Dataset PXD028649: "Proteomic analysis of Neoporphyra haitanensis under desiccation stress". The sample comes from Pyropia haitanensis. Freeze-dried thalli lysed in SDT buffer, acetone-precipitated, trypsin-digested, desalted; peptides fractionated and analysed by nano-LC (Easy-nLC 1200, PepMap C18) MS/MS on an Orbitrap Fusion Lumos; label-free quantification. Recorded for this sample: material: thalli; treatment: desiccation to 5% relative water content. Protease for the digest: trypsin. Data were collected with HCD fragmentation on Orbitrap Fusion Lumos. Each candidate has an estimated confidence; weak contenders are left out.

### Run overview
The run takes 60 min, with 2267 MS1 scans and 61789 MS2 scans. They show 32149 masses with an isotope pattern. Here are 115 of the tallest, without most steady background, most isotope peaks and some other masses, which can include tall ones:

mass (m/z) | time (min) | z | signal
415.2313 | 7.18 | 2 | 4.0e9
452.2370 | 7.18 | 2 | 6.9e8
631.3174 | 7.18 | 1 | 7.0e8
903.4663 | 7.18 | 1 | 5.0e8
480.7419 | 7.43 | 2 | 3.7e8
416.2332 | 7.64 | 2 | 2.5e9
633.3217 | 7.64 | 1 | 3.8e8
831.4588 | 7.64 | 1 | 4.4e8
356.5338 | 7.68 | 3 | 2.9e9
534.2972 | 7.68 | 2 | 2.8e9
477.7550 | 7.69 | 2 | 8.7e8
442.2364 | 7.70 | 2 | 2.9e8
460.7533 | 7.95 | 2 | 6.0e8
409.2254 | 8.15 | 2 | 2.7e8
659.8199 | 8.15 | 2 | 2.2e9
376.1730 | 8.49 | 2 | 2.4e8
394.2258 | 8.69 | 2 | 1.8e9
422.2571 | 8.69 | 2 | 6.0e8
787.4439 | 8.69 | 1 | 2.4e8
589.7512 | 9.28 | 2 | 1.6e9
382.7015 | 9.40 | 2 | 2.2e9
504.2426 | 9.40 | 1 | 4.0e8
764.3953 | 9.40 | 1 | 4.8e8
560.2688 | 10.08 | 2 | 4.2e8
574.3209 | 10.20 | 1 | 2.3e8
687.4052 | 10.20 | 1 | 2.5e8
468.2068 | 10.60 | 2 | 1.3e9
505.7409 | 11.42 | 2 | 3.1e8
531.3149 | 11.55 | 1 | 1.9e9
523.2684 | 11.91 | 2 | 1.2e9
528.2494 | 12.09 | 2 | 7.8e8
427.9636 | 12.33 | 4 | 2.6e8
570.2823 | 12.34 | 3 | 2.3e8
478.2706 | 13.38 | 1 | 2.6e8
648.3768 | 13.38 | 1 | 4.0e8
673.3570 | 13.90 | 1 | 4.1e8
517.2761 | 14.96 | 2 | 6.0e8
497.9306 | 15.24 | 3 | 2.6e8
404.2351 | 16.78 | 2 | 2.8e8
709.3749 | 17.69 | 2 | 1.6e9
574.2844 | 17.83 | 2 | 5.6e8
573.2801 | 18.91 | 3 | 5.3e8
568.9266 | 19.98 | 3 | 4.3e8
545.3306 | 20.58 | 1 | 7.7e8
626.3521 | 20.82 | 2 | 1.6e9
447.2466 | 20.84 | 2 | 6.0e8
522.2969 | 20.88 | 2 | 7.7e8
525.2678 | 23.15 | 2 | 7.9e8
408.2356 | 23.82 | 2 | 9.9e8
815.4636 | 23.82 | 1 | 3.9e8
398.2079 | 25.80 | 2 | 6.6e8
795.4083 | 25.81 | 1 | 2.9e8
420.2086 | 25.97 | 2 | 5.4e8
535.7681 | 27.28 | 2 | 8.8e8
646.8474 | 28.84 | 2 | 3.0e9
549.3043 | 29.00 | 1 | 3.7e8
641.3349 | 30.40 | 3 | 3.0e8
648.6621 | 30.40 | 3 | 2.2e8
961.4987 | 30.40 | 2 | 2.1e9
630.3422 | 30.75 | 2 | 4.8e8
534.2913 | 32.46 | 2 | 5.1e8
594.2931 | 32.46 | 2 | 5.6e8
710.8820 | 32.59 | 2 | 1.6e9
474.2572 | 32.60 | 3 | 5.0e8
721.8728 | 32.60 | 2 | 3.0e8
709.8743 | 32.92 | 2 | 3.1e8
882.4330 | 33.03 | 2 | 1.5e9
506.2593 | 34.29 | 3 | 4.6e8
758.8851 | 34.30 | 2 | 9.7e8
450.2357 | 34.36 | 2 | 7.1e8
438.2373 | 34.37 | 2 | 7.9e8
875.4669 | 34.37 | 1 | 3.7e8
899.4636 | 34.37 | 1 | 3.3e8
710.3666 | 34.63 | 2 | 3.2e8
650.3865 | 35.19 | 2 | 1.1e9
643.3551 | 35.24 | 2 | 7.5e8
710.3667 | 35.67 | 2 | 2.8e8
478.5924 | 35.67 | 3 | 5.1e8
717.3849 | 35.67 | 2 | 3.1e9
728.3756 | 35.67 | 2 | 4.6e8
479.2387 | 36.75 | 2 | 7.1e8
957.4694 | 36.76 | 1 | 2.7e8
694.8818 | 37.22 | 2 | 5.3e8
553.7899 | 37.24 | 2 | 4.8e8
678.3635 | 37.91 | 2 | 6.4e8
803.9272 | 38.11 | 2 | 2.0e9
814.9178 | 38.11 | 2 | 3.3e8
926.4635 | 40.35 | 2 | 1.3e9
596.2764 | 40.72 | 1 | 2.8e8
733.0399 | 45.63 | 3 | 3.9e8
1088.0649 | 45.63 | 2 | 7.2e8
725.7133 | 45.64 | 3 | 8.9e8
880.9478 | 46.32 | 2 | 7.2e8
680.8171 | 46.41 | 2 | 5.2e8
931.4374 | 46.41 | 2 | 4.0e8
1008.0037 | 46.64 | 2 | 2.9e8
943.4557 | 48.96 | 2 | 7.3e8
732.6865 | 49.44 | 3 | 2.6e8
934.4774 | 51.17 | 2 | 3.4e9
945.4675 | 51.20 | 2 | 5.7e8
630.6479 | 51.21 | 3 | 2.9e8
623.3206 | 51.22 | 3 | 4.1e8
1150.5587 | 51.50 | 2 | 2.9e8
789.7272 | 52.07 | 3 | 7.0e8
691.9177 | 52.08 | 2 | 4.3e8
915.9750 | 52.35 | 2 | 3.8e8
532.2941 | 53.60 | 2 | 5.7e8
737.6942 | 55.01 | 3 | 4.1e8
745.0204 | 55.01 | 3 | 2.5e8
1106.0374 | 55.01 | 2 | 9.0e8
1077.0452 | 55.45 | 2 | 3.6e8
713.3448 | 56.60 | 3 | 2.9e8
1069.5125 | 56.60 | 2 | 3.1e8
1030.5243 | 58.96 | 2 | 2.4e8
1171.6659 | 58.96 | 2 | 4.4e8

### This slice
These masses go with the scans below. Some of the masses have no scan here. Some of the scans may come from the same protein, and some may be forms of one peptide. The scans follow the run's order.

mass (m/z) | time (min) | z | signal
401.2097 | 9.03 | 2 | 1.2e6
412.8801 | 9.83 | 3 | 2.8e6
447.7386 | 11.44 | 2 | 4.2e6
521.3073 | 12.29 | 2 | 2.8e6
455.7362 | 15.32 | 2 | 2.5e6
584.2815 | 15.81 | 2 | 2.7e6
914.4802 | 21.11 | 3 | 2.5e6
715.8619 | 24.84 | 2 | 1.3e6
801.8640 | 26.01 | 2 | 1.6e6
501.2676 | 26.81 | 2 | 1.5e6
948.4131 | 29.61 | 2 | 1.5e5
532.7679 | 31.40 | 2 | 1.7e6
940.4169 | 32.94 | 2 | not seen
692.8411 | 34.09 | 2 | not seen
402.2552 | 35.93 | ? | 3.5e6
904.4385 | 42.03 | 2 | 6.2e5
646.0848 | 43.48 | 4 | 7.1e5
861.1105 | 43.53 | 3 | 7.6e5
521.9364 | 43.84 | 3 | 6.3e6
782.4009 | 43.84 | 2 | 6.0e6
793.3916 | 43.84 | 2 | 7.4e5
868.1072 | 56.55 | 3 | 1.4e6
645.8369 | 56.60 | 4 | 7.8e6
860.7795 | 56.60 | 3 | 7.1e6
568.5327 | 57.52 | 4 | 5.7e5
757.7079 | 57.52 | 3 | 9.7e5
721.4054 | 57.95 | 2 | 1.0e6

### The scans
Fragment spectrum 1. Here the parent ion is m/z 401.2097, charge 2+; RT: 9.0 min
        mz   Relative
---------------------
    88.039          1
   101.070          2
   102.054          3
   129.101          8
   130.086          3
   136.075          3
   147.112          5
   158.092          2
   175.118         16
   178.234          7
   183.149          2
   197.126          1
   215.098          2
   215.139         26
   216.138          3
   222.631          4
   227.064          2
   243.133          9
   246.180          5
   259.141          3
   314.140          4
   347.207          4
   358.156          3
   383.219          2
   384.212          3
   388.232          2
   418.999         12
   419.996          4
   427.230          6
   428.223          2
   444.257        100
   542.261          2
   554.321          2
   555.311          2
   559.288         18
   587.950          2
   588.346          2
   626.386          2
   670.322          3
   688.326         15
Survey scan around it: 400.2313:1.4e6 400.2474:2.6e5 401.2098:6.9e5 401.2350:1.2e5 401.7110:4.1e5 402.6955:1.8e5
Putative peptide: LEDPATR
Chance of being right: 0.99
Protein: Uncharacterized protein (I4F81_012434, A0ACC3CIG6, Pyropia yezoensis)
What each peak is: y4 444.257; a2 215.139; y5 559.288; y1 175.118; y6 688.326; b2 243.133; y4-NH3 427.230; y3 347.207; y4++ 222.631; y2-NH3 259.141; b3 358.156; y6-H2O 670.322; immonium E 102.054; y5-NH3 542.261; y1-NH3 158.092; immonium D 88.039

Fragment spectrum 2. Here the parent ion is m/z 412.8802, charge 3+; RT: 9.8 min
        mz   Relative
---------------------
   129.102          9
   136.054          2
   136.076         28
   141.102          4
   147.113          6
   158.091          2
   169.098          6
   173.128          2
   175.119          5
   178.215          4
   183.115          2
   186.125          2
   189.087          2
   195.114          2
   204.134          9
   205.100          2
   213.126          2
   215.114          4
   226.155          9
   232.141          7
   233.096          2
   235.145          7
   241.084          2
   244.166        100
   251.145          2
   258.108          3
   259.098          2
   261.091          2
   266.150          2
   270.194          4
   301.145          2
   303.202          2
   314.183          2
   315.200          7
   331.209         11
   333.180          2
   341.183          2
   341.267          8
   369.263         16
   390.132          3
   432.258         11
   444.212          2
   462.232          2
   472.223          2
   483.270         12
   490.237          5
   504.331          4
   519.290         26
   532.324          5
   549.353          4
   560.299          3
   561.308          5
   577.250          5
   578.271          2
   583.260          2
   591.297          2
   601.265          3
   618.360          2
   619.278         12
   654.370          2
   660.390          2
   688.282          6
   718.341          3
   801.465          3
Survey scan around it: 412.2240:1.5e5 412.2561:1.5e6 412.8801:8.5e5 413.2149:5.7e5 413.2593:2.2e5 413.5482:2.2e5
Putative peptide: no confident match

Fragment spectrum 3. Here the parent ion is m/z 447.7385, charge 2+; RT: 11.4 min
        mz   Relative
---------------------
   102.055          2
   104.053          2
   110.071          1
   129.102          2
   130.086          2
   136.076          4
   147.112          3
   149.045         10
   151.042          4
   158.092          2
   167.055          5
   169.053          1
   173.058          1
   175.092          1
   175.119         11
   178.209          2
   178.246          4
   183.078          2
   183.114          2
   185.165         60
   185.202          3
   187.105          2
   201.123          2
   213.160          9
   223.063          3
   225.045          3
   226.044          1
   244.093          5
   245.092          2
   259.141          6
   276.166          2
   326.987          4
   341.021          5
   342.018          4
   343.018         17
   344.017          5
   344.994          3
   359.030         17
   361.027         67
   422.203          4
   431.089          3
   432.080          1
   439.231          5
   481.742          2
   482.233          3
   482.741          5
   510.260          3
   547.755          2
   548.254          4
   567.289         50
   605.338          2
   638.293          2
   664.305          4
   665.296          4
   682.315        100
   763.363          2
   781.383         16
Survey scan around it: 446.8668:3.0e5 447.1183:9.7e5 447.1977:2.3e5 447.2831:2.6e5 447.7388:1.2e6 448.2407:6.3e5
Putative peptide: LVDGAYTR
Chance of being right: 0.99
Protein: Uncharacterized protein (I4F81_001363, A0ACC3BMM8, Pyropia yezoensis)
What each peak is: y6 682.315; a2 185.165; y5 567.289; y7 781.383; y1 175.119; b2 213.160; y2-NH3 259.141; internal DGA 244.093; y3 439.231; y3-NH3 422.203; immonium Y 136.076; y6-H2O 664.305; y6-NH3 665.296; y2 276.166; y1-NH3 158.092; internal DG 173.058

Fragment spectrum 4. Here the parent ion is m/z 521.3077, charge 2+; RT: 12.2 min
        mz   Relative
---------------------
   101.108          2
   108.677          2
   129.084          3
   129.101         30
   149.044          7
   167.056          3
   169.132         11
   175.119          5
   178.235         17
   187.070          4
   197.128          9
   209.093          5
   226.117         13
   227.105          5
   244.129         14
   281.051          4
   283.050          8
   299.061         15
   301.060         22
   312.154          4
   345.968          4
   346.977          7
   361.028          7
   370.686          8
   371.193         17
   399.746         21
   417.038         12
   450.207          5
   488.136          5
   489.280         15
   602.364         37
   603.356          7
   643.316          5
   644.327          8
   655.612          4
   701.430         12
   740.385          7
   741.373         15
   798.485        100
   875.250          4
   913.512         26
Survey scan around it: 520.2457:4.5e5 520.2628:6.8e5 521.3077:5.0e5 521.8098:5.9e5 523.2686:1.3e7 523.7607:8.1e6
Putative peptide: KDPVLSVQR
Chance of being right: 0.99
Protein: Uncharacterized protein (I4F81_001363, A0ACC3BMM8, Pyropia yezoensis)
What each peak is: y7 798.485; y5 602.364; y8 913.512; y7++ 399.746; y4 489.280; b2 244.129; b2-H2O 226.117; y6 701.430; internal PV-CO 169.132; internal PV 197.128; y1 175.119; b2-NH3 227.105; internal DPV 312.154; a1 101.108

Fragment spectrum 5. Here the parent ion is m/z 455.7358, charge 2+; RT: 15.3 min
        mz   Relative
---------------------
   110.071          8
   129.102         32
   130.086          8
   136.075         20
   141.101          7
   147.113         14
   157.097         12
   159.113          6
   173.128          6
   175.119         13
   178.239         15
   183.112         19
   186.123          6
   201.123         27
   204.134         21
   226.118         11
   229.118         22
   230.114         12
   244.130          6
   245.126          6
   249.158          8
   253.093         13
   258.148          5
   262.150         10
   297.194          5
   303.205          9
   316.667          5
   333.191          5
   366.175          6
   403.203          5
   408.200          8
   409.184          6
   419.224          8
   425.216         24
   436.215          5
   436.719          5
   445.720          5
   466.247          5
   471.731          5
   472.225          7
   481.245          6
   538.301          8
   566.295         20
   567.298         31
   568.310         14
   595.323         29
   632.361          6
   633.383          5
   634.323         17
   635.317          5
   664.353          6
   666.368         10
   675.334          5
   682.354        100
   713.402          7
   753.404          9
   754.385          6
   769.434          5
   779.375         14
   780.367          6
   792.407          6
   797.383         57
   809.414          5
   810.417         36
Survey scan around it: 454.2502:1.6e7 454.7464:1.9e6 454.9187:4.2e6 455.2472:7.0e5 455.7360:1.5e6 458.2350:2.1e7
Putative peptide: LDSGLYSR
Chance of being right: 0.99
Protein: Uncharacterized protein (I4F81_001363, A0ACC3BMM8, Pyropia yezoensis)
What each peak is: y6 682.354; y7 797.383; y5 595.323; a2 201.123; y3 425.216; b2 229.118; immonium Y 136.075; y7-H2O 779.375; y1 175.119; y2 262.150; y4 538.301; y2-NH3 245.126; internal SGL 258.148
Likely co-fragmented peptide: VGSVFSNAK, 2+, precursor 454.75. Ions: y1 147.113; b2 157.097; b3 244.130; y4 419.224; y5 566.295; y8 809.414

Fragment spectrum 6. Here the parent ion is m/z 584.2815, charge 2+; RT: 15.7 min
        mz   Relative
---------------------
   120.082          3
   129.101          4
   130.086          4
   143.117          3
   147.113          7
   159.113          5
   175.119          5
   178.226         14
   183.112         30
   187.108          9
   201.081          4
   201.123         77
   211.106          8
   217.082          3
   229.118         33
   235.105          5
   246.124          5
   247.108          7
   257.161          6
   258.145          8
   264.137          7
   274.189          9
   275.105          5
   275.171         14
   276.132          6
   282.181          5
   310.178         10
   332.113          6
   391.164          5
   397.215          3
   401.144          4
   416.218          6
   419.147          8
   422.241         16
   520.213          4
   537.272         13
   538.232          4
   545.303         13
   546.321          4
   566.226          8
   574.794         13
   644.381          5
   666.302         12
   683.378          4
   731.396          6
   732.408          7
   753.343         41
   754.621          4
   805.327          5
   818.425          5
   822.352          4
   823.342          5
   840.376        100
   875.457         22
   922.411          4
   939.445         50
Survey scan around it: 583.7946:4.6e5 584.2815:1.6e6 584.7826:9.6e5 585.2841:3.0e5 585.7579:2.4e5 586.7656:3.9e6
Putative peptide: EVVSSEDFQK
Chance of being right: 0.99
Protein: Uncharacterized protein (I4F81_001363, A0ACC3BMM8, Pyropia yezoensis)
What each peak is: y7 840.376; a2 201.123; y8 939.445; y6 753.343; b2 229.118; y3 422.241; y2 275.171; y4 537.272; b3-H2O 310.178; internal VS 187.108; b2-H2O 211.106; y2-NH3 258.145; y1 147.113; internal FQ 276.132; y2-H2O 257.161; internal VS-CO 159.113; y7-NH3 823.342; internal DFQ 391.164; y8-NH3 922.411; y1-NH3 130.086; y1-H2O 129.101; internal SE 217.082; immonium F 120.082

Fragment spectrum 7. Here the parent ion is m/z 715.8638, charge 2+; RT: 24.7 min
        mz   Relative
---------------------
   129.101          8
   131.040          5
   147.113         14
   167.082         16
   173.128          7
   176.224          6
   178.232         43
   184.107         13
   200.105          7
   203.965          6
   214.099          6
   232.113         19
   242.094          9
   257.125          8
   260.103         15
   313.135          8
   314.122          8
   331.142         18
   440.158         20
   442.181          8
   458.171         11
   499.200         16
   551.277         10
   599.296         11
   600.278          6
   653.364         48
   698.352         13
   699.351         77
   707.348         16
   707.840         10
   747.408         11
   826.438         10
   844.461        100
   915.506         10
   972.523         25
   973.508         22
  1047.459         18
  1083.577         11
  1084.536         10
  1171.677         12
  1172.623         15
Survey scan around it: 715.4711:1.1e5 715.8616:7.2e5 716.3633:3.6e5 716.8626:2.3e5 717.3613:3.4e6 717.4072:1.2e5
Putative peptide: QMAQGAPPVSSMVK
Chance of being right: 0.99
Protein: Uncharacterized protein (I4F81_001363, A0ACC3BMM8, Pyropia yezoensis)
What each peak is: y8 844.461; y10 972.523; a2 232.113; b3 331.142; b5-NH3 499.200; precursor-NH3++ 707.348; b2 260.103; y1 147.113; y7 747.408; y8-H2O 826.438; y9 915.506; y5 551.277; b2-H2O 242.094; b3-NH3 314.122; b4-NH3 442.181; internal AQG 257.125; y1-H2O 129.101; b3-H2O 313.135; internal AQ 200.105

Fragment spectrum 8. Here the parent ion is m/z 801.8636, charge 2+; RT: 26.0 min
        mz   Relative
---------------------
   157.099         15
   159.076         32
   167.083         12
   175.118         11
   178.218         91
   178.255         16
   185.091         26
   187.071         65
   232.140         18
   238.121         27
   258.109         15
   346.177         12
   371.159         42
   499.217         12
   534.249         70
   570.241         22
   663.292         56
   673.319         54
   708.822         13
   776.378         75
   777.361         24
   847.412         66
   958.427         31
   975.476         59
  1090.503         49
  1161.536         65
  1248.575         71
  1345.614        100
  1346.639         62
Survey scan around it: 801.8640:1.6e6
Putative peptide: DAAPSADQALEGMNGR
Chance of being right: 0.99
Protein: Uncharacterized protein (I4F81_006847, A0ACC3C2D9, Pyropia yezoensis)
What each peak is: y13 1345.614; y7 776.378; y12 1248.575; y5 534.249; y8 847.412; b2 187.071; y11 1161.536; y9 975.476; y6 663.292; y13++ 673.319; y10 1090.503; internal PSAD 371.159; a2 159.076; y9-NH3 958.427; internal PS 185.091; y2 232.140; internal PS-CO 157.099; b3 258.109; y14++ 708.822; internal PSADQ 499.217; y3 346.177; internal PS-H2O 167.083; y1 175.118

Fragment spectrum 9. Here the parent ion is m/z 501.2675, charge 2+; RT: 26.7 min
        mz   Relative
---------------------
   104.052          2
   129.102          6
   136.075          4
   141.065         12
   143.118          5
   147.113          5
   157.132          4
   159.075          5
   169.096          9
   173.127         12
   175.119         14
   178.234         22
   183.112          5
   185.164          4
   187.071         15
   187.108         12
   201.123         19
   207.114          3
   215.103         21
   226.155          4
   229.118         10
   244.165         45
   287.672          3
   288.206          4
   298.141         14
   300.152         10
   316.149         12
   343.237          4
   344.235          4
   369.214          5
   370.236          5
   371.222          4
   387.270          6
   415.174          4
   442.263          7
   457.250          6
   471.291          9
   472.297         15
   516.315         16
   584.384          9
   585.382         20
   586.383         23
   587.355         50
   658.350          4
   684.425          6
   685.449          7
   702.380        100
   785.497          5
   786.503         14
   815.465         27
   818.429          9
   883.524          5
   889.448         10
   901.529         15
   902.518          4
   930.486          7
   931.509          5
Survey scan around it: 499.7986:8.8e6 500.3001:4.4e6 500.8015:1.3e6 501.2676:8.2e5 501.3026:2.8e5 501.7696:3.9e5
Putative peptide: ADIDAEVLR
Chance of being right: 0.99
Protein: Uncharacterized protein (I4F81_001363, A0ACC3BMM8, Pyropia yezoensis)
What each peak is: y6 702.380; y5 587.355; y7 815.465; y4 516.315; b2 187.071; y1 175.119; b3 300.152; y8 930.486; y3 387.270; a2 159.075; y2 288.206; b4 415.174

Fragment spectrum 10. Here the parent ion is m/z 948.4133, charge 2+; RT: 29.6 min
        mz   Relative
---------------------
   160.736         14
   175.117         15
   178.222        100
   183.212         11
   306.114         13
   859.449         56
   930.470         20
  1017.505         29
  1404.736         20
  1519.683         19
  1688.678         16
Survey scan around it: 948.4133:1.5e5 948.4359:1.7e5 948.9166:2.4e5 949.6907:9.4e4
Putative peptide: SM(+15.99)AADDNSASAPSLSNWR
Chance of being right: 0.90
Protein: Uncharacterized protein (I4F81_001363, A0ACC3BMM8, Pyropia yezoensis)
What each peak is: y7 859.449; y9 1017.505; y8 930.470; y14 1519.683; y1 175.117; b3 306.114

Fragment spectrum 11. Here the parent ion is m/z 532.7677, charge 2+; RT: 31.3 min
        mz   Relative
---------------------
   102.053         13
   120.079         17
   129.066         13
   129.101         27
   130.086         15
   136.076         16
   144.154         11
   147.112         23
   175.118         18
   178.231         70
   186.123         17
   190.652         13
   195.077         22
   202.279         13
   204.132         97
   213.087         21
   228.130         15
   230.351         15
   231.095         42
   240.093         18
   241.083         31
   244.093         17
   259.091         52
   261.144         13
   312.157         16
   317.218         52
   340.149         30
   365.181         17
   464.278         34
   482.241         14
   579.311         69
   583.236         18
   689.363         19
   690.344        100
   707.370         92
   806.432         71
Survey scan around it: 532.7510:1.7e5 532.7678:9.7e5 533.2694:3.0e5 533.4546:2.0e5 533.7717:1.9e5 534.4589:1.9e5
Putative peptide: EEVQDFLGK
Chance of being right: 0.99
Protein: Uncharacterized protein (I4F81_012434, A0ACC3CIG6, Pyropia yezoensis)
What each peak is: y6-NH3 690.344; y2 204.132; y6 707.370; y7 806.432; y5 579.311; y3 317.218; b2 259.091; a2 231.095; y4 464.278; b2-H2O 241.083; b3-H2O 340.149; y1-H2O 129.101; y1 147.112; y6-H2O 689.363; b5-H2O 583.236; immonium F 120.079; y2-H2O 186.123; internal QD 244.093; y1-NH3 130.086; a1 102.053

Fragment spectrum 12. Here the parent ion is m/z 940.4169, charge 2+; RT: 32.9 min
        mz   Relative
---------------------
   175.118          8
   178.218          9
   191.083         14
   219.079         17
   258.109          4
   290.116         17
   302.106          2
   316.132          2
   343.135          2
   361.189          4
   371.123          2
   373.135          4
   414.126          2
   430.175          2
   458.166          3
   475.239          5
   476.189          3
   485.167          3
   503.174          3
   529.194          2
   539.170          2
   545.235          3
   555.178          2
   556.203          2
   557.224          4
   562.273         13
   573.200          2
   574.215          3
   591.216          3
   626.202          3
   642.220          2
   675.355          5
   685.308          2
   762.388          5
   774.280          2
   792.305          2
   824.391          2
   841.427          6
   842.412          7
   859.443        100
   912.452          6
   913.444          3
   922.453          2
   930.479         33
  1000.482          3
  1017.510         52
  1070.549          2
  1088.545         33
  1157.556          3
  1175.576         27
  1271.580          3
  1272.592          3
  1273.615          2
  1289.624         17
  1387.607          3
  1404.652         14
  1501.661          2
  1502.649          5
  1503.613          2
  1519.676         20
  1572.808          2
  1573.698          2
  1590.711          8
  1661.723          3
Compared with scan 10, the neutral mass is about 15.99 Da lighter. Shared peaks include that scan's y1, y7, y8, y9 and y14. Shifted by that mass: that scan's b3 to 290.116.
Putative peptide: SMAADDNSASAPSLSNWR
Chance of being right: 0.99
Protein: Uncharacterized protein (I4F81_001363, A0ACC3BMM8, Pyropia yezoensis)
What each peak is: y7 859.443; y9 1017.510; y8 930.479; y10 1088.545; y11 1175.576; y14 1519.676; y12 1289.624; b2 219.079; b3 290.116; y13 1404.652; a2 191.083; y4 562.273; y1 175.118; y15 1590.711; y7-NH3 842.412; y7-H2O 841.427; y3 475.239; y5 675.355; y6 762.388; y14-NH3 1502.649; internal AADD 373.135; internal AAD 258.109; y8-NH3 913.444; y11-H2O 1157.556; y12-NH3 1272.592; b5-H2O 458.166; y9-NH3 1000.482; b6-H2O 573.200; y15-NH3 1573.698; b8-H2O 774.280; y14-H2O 1501.661

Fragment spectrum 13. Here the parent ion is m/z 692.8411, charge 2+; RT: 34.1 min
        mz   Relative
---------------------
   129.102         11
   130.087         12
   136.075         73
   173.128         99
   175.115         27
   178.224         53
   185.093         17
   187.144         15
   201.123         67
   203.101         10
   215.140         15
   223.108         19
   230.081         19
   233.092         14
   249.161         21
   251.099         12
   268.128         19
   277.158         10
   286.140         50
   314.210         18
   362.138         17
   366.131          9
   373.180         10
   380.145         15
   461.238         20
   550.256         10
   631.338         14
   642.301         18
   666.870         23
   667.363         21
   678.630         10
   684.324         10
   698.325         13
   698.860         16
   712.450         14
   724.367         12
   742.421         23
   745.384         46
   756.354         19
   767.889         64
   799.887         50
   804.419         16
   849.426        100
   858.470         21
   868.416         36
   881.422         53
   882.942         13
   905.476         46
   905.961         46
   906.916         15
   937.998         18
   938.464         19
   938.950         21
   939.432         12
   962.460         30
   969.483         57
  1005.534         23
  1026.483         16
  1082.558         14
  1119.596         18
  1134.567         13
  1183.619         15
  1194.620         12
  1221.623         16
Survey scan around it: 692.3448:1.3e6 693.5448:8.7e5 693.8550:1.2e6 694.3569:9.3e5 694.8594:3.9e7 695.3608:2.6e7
Putative peptide: YSEFINAVEANK
Chance of being right: 0.99
Protein: Uncharacterized protein (I4F81_001363, A0ACC3BMM8, Pyropia yezoensis)
What each peak is: immonium Y 136.075; y7 745.384; y9 1005.534; y8 858.470; y4 461.238; a2 223.108; b3-H2O 362.138; y11 1221.623; b3 380.145; b2-H2O 233.092; y6 631.338; y10 1134.567; y1-NH3 130.087; b2 251.099; y1-H2O 129.102; precursor-NH3++ 684.324

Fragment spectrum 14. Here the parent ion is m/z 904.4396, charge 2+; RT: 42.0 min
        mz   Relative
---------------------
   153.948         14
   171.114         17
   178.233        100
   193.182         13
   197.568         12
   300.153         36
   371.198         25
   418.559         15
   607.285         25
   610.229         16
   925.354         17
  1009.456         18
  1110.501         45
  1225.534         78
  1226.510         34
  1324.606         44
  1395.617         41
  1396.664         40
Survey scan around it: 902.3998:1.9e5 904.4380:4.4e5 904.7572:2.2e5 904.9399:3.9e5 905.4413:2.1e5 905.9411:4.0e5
Putative peptide: IGEIAVDTSSGGNPFMGR
Chance of being right: 0.90
Protein: Uncharacterized protein (I4F81_001363, A0ACC3BMM8, Pyropia yezoensis)
What each peak is: y12 1225.534; y11 1110.501; y13 1324.606; y14 1395.617; b3 300.153; y10 1009.456; b2 171.114

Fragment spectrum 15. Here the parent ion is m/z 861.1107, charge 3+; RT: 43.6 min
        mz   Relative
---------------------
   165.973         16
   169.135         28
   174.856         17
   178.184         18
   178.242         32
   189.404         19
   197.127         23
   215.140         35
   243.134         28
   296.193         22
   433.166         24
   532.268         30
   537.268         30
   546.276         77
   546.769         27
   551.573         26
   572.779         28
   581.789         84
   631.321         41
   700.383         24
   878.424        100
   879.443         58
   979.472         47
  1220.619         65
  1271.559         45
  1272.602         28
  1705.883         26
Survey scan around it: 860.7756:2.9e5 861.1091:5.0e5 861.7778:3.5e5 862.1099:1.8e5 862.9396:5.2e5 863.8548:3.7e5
Putative peptide: ELVAFHEAGHAVVGALTPGYDEVAK selected as M+1
Chance of being right: 0.90
Protein: Uncharacterized protein (I4F81_001363, A0ACC3BMM8, Pyropia yezoensis)
What each peak is: y8 878.424; b11++ 581.789; b10++ 546.276; y12 1220.619; b8-H2O 879.443; y9 979.472; b12++ 631.321; a2 215.140; b10-H2O++ 537.268; b11-H2O++ 572.779; b2 243.134

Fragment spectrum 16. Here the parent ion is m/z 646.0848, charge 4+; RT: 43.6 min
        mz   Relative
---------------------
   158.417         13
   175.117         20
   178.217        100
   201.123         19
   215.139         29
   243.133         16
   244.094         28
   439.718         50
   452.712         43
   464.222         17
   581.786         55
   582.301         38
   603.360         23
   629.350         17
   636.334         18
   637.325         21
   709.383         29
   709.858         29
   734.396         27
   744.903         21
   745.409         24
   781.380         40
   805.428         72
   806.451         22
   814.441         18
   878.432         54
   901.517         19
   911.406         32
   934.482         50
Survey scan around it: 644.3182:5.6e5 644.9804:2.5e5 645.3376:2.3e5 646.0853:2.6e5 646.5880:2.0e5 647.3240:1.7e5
Putative peptide: ELVAFHEAGHAVVGALTPGYDEVAK selected as M+1
Chance of being right: 0.90
Protein: Uncharacterized protein (I4F81_001363, A0ACC3BMM8, Pyropia yezoensis)
What each peak is: y16-NH3++ 805.428; b11++ 581.786; y8 878.432; y8++ 439.718; y7 781.380; y11++ 582.301; a2 215.139; y15++ 745.409; y2-NH3 201.123; b2 243.133

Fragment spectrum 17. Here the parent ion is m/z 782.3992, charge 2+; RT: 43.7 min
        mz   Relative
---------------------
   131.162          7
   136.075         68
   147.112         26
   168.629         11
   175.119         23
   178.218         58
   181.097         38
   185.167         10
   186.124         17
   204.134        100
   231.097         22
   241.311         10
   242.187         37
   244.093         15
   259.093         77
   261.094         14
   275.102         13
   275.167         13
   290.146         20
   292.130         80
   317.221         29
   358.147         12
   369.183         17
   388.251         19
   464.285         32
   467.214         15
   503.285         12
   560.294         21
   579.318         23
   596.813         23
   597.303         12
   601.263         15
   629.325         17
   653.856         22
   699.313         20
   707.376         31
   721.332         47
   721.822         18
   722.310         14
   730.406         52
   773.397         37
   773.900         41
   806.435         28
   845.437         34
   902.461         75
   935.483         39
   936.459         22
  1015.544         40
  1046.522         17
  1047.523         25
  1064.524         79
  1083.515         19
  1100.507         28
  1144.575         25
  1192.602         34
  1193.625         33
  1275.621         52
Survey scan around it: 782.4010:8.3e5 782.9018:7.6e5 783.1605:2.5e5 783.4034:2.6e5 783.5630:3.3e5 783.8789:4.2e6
Relative to scan 11, the neutral mass is about 499.26 Da heavier. Shared peaks include that scan's b2, y1, y2, y3, y4, y5, y6 and y7.
Putative peptide: EELKEEVQDFLGK
Chance of being right: 0.99
Protein: Uncharacterized protein (I4F81_012434, A0ACC3CIG6, Pyropia yezoensis)
What each peak is: y2 204.134; y9 1064.524; b2 259.093; precursor-H2O++ isotope 773.900; y8 935.483; precursor-H2O++ 773.397; y10 1192.602; y4 464.285; y6 707.376; y3 317.221; y7 806.435; b9 1100.507; y1 147.112; y10++ 596.813; y5 579.318; a2 231.097; y2-H2O 186.124; y9-H2O 1046.522

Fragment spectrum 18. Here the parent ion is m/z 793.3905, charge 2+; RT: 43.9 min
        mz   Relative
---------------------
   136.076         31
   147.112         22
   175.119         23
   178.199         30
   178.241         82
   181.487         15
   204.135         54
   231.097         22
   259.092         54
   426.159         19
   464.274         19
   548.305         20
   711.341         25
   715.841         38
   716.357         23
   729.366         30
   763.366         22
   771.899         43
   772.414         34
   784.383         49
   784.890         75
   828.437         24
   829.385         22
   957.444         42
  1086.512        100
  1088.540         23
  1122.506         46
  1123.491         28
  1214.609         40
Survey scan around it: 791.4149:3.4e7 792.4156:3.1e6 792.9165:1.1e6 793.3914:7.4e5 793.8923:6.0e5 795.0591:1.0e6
Against scan 17, the neutral mass is about 21.98 Da heavier. Shared peaks include that scan's b2, y1 and y2. Shifted by that mass: that scan's b9 to 1122.506, y6 to 729.366, y7 to 828.437, y9 to 1086.512, y10 to 1214.609.
Putative peptide: EELKEEVQDFLGK, carrying a sodium ion in place of a proton (+21.982 Da) at an undetermined site
Chance of being right: 0.90
Protein: Uncharacterized protein (I4F81_012434, A0ACC3CIG6, Pyropia yezoensis)
What each peak is: y9 1086.512; precursor-NH3++ 784.890; y2 204.135; b2 259.092; precursor-H2O++ 784.383; b9 1122.506; y10 1214.609; y6 729.366; y6-H2O 711.341; y7 828.437; y1 147.112; a2 231.097

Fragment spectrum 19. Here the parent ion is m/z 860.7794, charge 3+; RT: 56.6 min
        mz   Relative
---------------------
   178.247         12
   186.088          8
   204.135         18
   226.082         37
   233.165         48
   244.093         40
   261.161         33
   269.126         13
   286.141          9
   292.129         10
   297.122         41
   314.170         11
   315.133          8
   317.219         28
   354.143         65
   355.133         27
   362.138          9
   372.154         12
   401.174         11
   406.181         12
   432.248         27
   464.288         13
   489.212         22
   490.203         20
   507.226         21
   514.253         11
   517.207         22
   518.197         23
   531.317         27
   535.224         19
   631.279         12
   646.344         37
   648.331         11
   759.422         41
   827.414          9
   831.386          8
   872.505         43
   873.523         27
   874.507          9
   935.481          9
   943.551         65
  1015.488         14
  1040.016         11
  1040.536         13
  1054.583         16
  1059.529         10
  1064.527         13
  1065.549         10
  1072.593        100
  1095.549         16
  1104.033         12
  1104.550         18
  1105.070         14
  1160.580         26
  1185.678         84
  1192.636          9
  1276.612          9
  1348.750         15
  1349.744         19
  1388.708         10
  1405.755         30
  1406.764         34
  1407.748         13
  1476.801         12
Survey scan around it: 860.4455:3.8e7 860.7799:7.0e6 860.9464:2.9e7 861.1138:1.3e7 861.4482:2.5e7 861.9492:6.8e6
Relative to scan 17, this peptide measures about 1016.53 Da heavier. The peaks in common include scan 17's y2, y3, y4, y8 and y9.
Putative peptide: FLLQEETREELKEEVQDFLGK
Chance of being right: 0.90
Protein: Uncharacterized protein (I4F81_012434, A0ACC3CIG6, Pyropia yezoensis)
What each peak is: a2 233.165; b2 261.161; y3 317.219; y19++ 1160.580; y2 204.135; y18-NH3++ 1095.549; y4 464.288; y9 1064.527; y18++ 1104.033; y17++ 1040.016; b11 1388.708; y8 935.481; y10 1192.636
Likely co-fragmented peptide: ENAGYIEALLDVDAVK, 2+, precursor 860.45. Ions: b2 244.093; b3 315.133; b4 372.154; y4 432.248; y5 531.317; y6 646.344; y7 759.422; y8 872.505; y9 943.551; y10 1072.593; y11 1185.678; y13 1405.755; y14 1476.801

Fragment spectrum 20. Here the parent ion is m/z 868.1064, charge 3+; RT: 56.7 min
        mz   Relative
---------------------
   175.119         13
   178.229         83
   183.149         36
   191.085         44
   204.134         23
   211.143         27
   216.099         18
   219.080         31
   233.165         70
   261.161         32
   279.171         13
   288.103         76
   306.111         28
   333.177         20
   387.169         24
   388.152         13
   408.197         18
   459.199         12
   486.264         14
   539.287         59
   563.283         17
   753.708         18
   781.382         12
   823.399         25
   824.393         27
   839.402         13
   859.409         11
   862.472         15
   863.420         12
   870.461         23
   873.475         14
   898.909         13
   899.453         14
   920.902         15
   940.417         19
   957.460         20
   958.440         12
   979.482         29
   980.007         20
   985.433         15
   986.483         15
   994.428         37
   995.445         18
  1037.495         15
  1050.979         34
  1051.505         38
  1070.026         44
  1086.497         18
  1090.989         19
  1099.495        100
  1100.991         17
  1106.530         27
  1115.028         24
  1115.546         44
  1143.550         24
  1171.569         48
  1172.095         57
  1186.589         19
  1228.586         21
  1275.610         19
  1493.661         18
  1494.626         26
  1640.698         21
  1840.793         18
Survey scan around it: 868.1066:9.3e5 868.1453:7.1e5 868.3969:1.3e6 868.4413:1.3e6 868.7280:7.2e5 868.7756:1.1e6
Relative to scan 19, the neutral mass is about 21.98 Da heavier. The peaks in common include scan 19's b2 and y2. Shifted by that mass, divided by the ion's charge: that scan's y8 to 957.460, y9 to 1086.497, y18++ to 1115.028, y19++ to 1171.569.
Putative peptide: FLLQEETREELKEEVQDFLGK with a sodium ion in place of a proton (+21.982 Da); the site is not settled
Chance of being right: 0.90
Protein: Uncharacterized protein (I4F81_012434, A0ACC3CIG6, Pyropia yezoensis)
What each peak is: a2 233.165; y19++ 1171.569; b17++ 1070.026; b2 261.161; y18-NH3++ 1106.530; y18++ 1115.028; b18++ 1143.550; y2 204.134; b20++ 1228.586; y8 957.460; y8-NH3 940.417; b10 1275.610; y9 1086.497; y16++ 986.483; y19+++ 781.382

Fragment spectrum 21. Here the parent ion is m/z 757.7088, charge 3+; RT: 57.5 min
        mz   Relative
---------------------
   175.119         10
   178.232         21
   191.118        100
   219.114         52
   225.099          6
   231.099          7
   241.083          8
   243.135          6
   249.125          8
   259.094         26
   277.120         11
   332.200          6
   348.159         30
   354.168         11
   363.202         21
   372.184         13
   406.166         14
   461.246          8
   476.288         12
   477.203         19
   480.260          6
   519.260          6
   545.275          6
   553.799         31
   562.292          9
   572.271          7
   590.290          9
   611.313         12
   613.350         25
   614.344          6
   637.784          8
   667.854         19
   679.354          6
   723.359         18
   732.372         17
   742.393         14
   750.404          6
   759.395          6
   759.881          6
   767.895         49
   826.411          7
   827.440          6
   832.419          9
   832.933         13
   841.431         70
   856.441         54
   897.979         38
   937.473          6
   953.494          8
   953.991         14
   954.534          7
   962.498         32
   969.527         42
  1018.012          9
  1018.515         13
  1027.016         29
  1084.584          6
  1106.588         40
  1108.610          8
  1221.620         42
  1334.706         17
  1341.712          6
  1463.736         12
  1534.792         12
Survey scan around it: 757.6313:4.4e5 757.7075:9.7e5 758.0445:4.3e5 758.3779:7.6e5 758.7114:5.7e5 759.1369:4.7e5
Putative peptide: AFEELFAELDHLNEHLSTR
Chance of being right: 0.99
Protein: Uncharacterized protein (I4F81_003827, A0ACC3BUL4, Pyropia yezoensis)
What each peak is: a2 191.118; y14++ 841.431; y7 856.441; b2 219.114; y13++ 767.895; y8 969.527; y10 1221.620; y9 1106.588; y15++ 897.979; y16++ 962.498; y9++ 553.799; b3 348.159; y17++ 1027.016; internal EE 259.094; y5 613.350; y3 363.202; y11++ 667.854; b4 477.203; y12-H2O++ 723.359; y12++ 732.372; y11 1334.706; y6 742.393; y16-NH3++ 953.991; internal FEE 406.166; y17-NH3++ 1018.515; internal EEL 372.184; y13 1534.792; y4 476.288; y10++ 611.313; y12 1463.736; internal FE 277.120; internal EEL-H2O 354.168; y1 175.119; y14-H2O++ 832.419; b5 590.290; y17-H2O++ 1018.012; a5 562.292; y16-H2O++ 953.494; internal FE-CO 249.125; internal ELFA 461.246; b5-H2O 572.271; internal EE-CO 231.099; y13-NH3++ 759.395; y9-NH3++ 545.275; internal LFA 332.200; internal EL 243.135

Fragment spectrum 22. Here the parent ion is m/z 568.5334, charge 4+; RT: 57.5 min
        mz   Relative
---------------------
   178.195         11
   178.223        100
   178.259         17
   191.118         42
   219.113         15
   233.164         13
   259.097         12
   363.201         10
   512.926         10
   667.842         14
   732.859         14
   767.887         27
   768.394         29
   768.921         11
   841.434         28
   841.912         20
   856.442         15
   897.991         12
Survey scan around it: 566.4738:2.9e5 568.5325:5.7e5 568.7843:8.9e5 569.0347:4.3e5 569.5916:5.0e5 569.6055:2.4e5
The same neutral mass as scan 21, in a different charge state and at about the same time. Recurring here: scan 21's b2, y3, y7, y11++, y13++ and y14++.
Putative peptide: AFEELFAELDHLNEHLSTR
Chance of being right: 0.90
Protein: Uncharacterized protein (I4F81_003827, A0ACC3BUL4, Pyropia yezoensis)
What each peak is: a2 191.118; y13++ isotope 768.394; y14++ 841.434; y13++ 767.887; y7 856.442; b2 219.113; y11++ 667.842; y3 363.201

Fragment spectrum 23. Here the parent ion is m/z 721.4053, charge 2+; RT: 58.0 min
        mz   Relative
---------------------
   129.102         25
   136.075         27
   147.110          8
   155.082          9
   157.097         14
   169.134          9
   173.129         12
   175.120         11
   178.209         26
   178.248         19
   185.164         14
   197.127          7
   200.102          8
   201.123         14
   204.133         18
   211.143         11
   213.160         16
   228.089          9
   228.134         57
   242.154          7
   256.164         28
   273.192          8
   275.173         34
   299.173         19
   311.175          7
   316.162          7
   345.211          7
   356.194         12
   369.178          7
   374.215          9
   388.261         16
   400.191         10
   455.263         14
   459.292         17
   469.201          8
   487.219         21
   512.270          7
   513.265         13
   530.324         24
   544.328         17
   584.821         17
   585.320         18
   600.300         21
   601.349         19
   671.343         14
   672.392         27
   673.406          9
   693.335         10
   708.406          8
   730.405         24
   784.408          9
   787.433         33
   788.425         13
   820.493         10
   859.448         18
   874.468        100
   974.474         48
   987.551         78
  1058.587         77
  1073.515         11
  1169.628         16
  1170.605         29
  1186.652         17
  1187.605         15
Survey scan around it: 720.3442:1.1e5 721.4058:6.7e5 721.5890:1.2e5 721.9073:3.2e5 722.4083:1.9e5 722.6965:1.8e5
Putative peptide: GVVQALSDAAAAIAGK
Chance of being right: 0.99
Protein: Uncharacterized protein (I4F81_010929, A0ACC3CE30, Pyropia yezoensis)
What each peak is: y10 874.468; y11 987.551; y12 1058.587; internal VQ 228.134; y3 275.173; y9 787.433; b3 256.164; y8 672.392; a2 129.102; y6 530.324; internal VQA 299.173; y2 204.133; y13-NH3++ 585.320; y13 1186.652; y5 459.292; y13-H2O++ 584.821; y13-NH3 1169.628; y4 388.261; b2 157.097; b5 455.263; internal LS 201.123; internal LS-CO 173.129; internal QA 200.102; y1 147.110

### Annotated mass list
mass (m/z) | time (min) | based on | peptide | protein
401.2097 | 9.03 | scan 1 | LEDPATR | Uncharacterized protein (A0ACC3CIG6)
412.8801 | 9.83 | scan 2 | no label | -
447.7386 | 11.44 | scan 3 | LVDGAYTR | Uncharacterized protein (A0ACC3BMM8)
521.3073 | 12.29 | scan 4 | KDPVLSVQR | Uncharacterized protein (A0ACC3BMM8)
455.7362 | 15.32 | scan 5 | LDSGLYSR | Uncharacterized protein (A0ACC3BMM8)
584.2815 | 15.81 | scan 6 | EVVSSEDFQK | Uncharacterized protein (A0ACC3BMM8)
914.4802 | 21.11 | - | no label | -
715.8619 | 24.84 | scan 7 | QMAQGAPPVSSMVK | Uncharacterized protein (A0ACC3BMM8)
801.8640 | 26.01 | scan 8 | DAAPSADQALEGMNGR | Uncharacterized protein (A0ACC3C2D9)
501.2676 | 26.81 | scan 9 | ADIDAEVLR | Uncharacterized protein (A0ACC3BMM8)
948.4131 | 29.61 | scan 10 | SM(+15.99)AADDNSASAPSLSNWR | Uncharacterized protein (A0ACC3BMM8)
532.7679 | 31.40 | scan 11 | EEVQDFLGK | Uncharacterized protein (A0ACC3CIG6)
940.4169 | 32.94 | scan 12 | SMAADDNSASAPSLSNWR | Uncharacterized protein (A0ACC3BMM8)
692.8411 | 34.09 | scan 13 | YSEFINAVEANK | Uncharacterized protein (A0ACC3BMM8)
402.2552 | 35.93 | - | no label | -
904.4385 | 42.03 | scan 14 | IGEIAVDTSSGGNPFMGR | Uncharacterized protein (A0ACC3BMM8)
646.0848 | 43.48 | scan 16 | ELVAFHEAGHAVVGALTPGYDEVAK selected as M+1 | Uncharacterized protein (A0ACC3BMM8)
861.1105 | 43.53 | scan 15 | ELVAFHEAGHAVVGALTPGYDEVAK selected as M+1 | Uncharacterized protein (A0ACC3BMM8)
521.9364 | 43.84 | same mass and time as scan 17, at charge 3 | EELKEEVQDFLGK | Uncharacterized protein (A0ACC3CIG6)
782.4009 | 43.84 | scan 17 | EELKEEVQDFLGK | Uncharacterized protein (A0ACC3CIG6)
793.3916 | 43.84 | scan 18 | EELKEEVQDFLGK with a sodium ion in place of a proton (+21.982 Da) (unlocalised) | Uncharacterized protein (A0ACC3CIG6)
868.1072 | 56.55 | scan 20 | FLLQEETREELKEEVQDFLGK, carrying a sodium ion in place of a proton (+21.982 Da) at an undetermined site | Uncharacterized protein (A0ACC3CIG6)
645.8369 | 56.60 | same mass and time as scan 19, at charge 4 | FLLQEETREELKEEVQDFLGK | Uncharacterized protein (A0ACC3CIG6)
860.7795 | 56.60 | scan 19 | FLLQEETREELKEEVQDFLGK | Uncharacterized protein (A0ACC3CIG6)
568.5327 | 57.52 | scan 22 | AFEELFAELDHLNEHLSTR | Uncharacterized protein (A0ACC3BUL4)
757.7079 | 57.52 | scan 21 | AFEELFAELDHLNEHLSTR | Uncharacterized protein (A0ACC3BUL4)
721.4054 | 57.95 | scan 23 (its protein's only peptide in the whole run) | GVVQALSDAAAAIAGK | Uncharacterized protein (A0ACC3CE30) (rests on one peptide)

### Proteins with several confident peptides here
- Scans 1, 11, 17, 18, 19 and 20: 4 peptides of Uncharacterized protein (I4F81_012434, A0ACC3CIG6, Pyropia yezoensis). These scans cover residues 52-58 and 170-190 of its 192 residues.
- Scans 3, 4, 5, 6, 7, 9, 10, 12, 13, 14, 15 and 16: 10 peptides of Uncharacterized protein (I4F81_001363, A0ACC3BMM8, Pyropia yezoensis). These scans cover residues 169-198, 557-565, 567-591, 613-620, 674-722 and 745-754 of its 771 residues.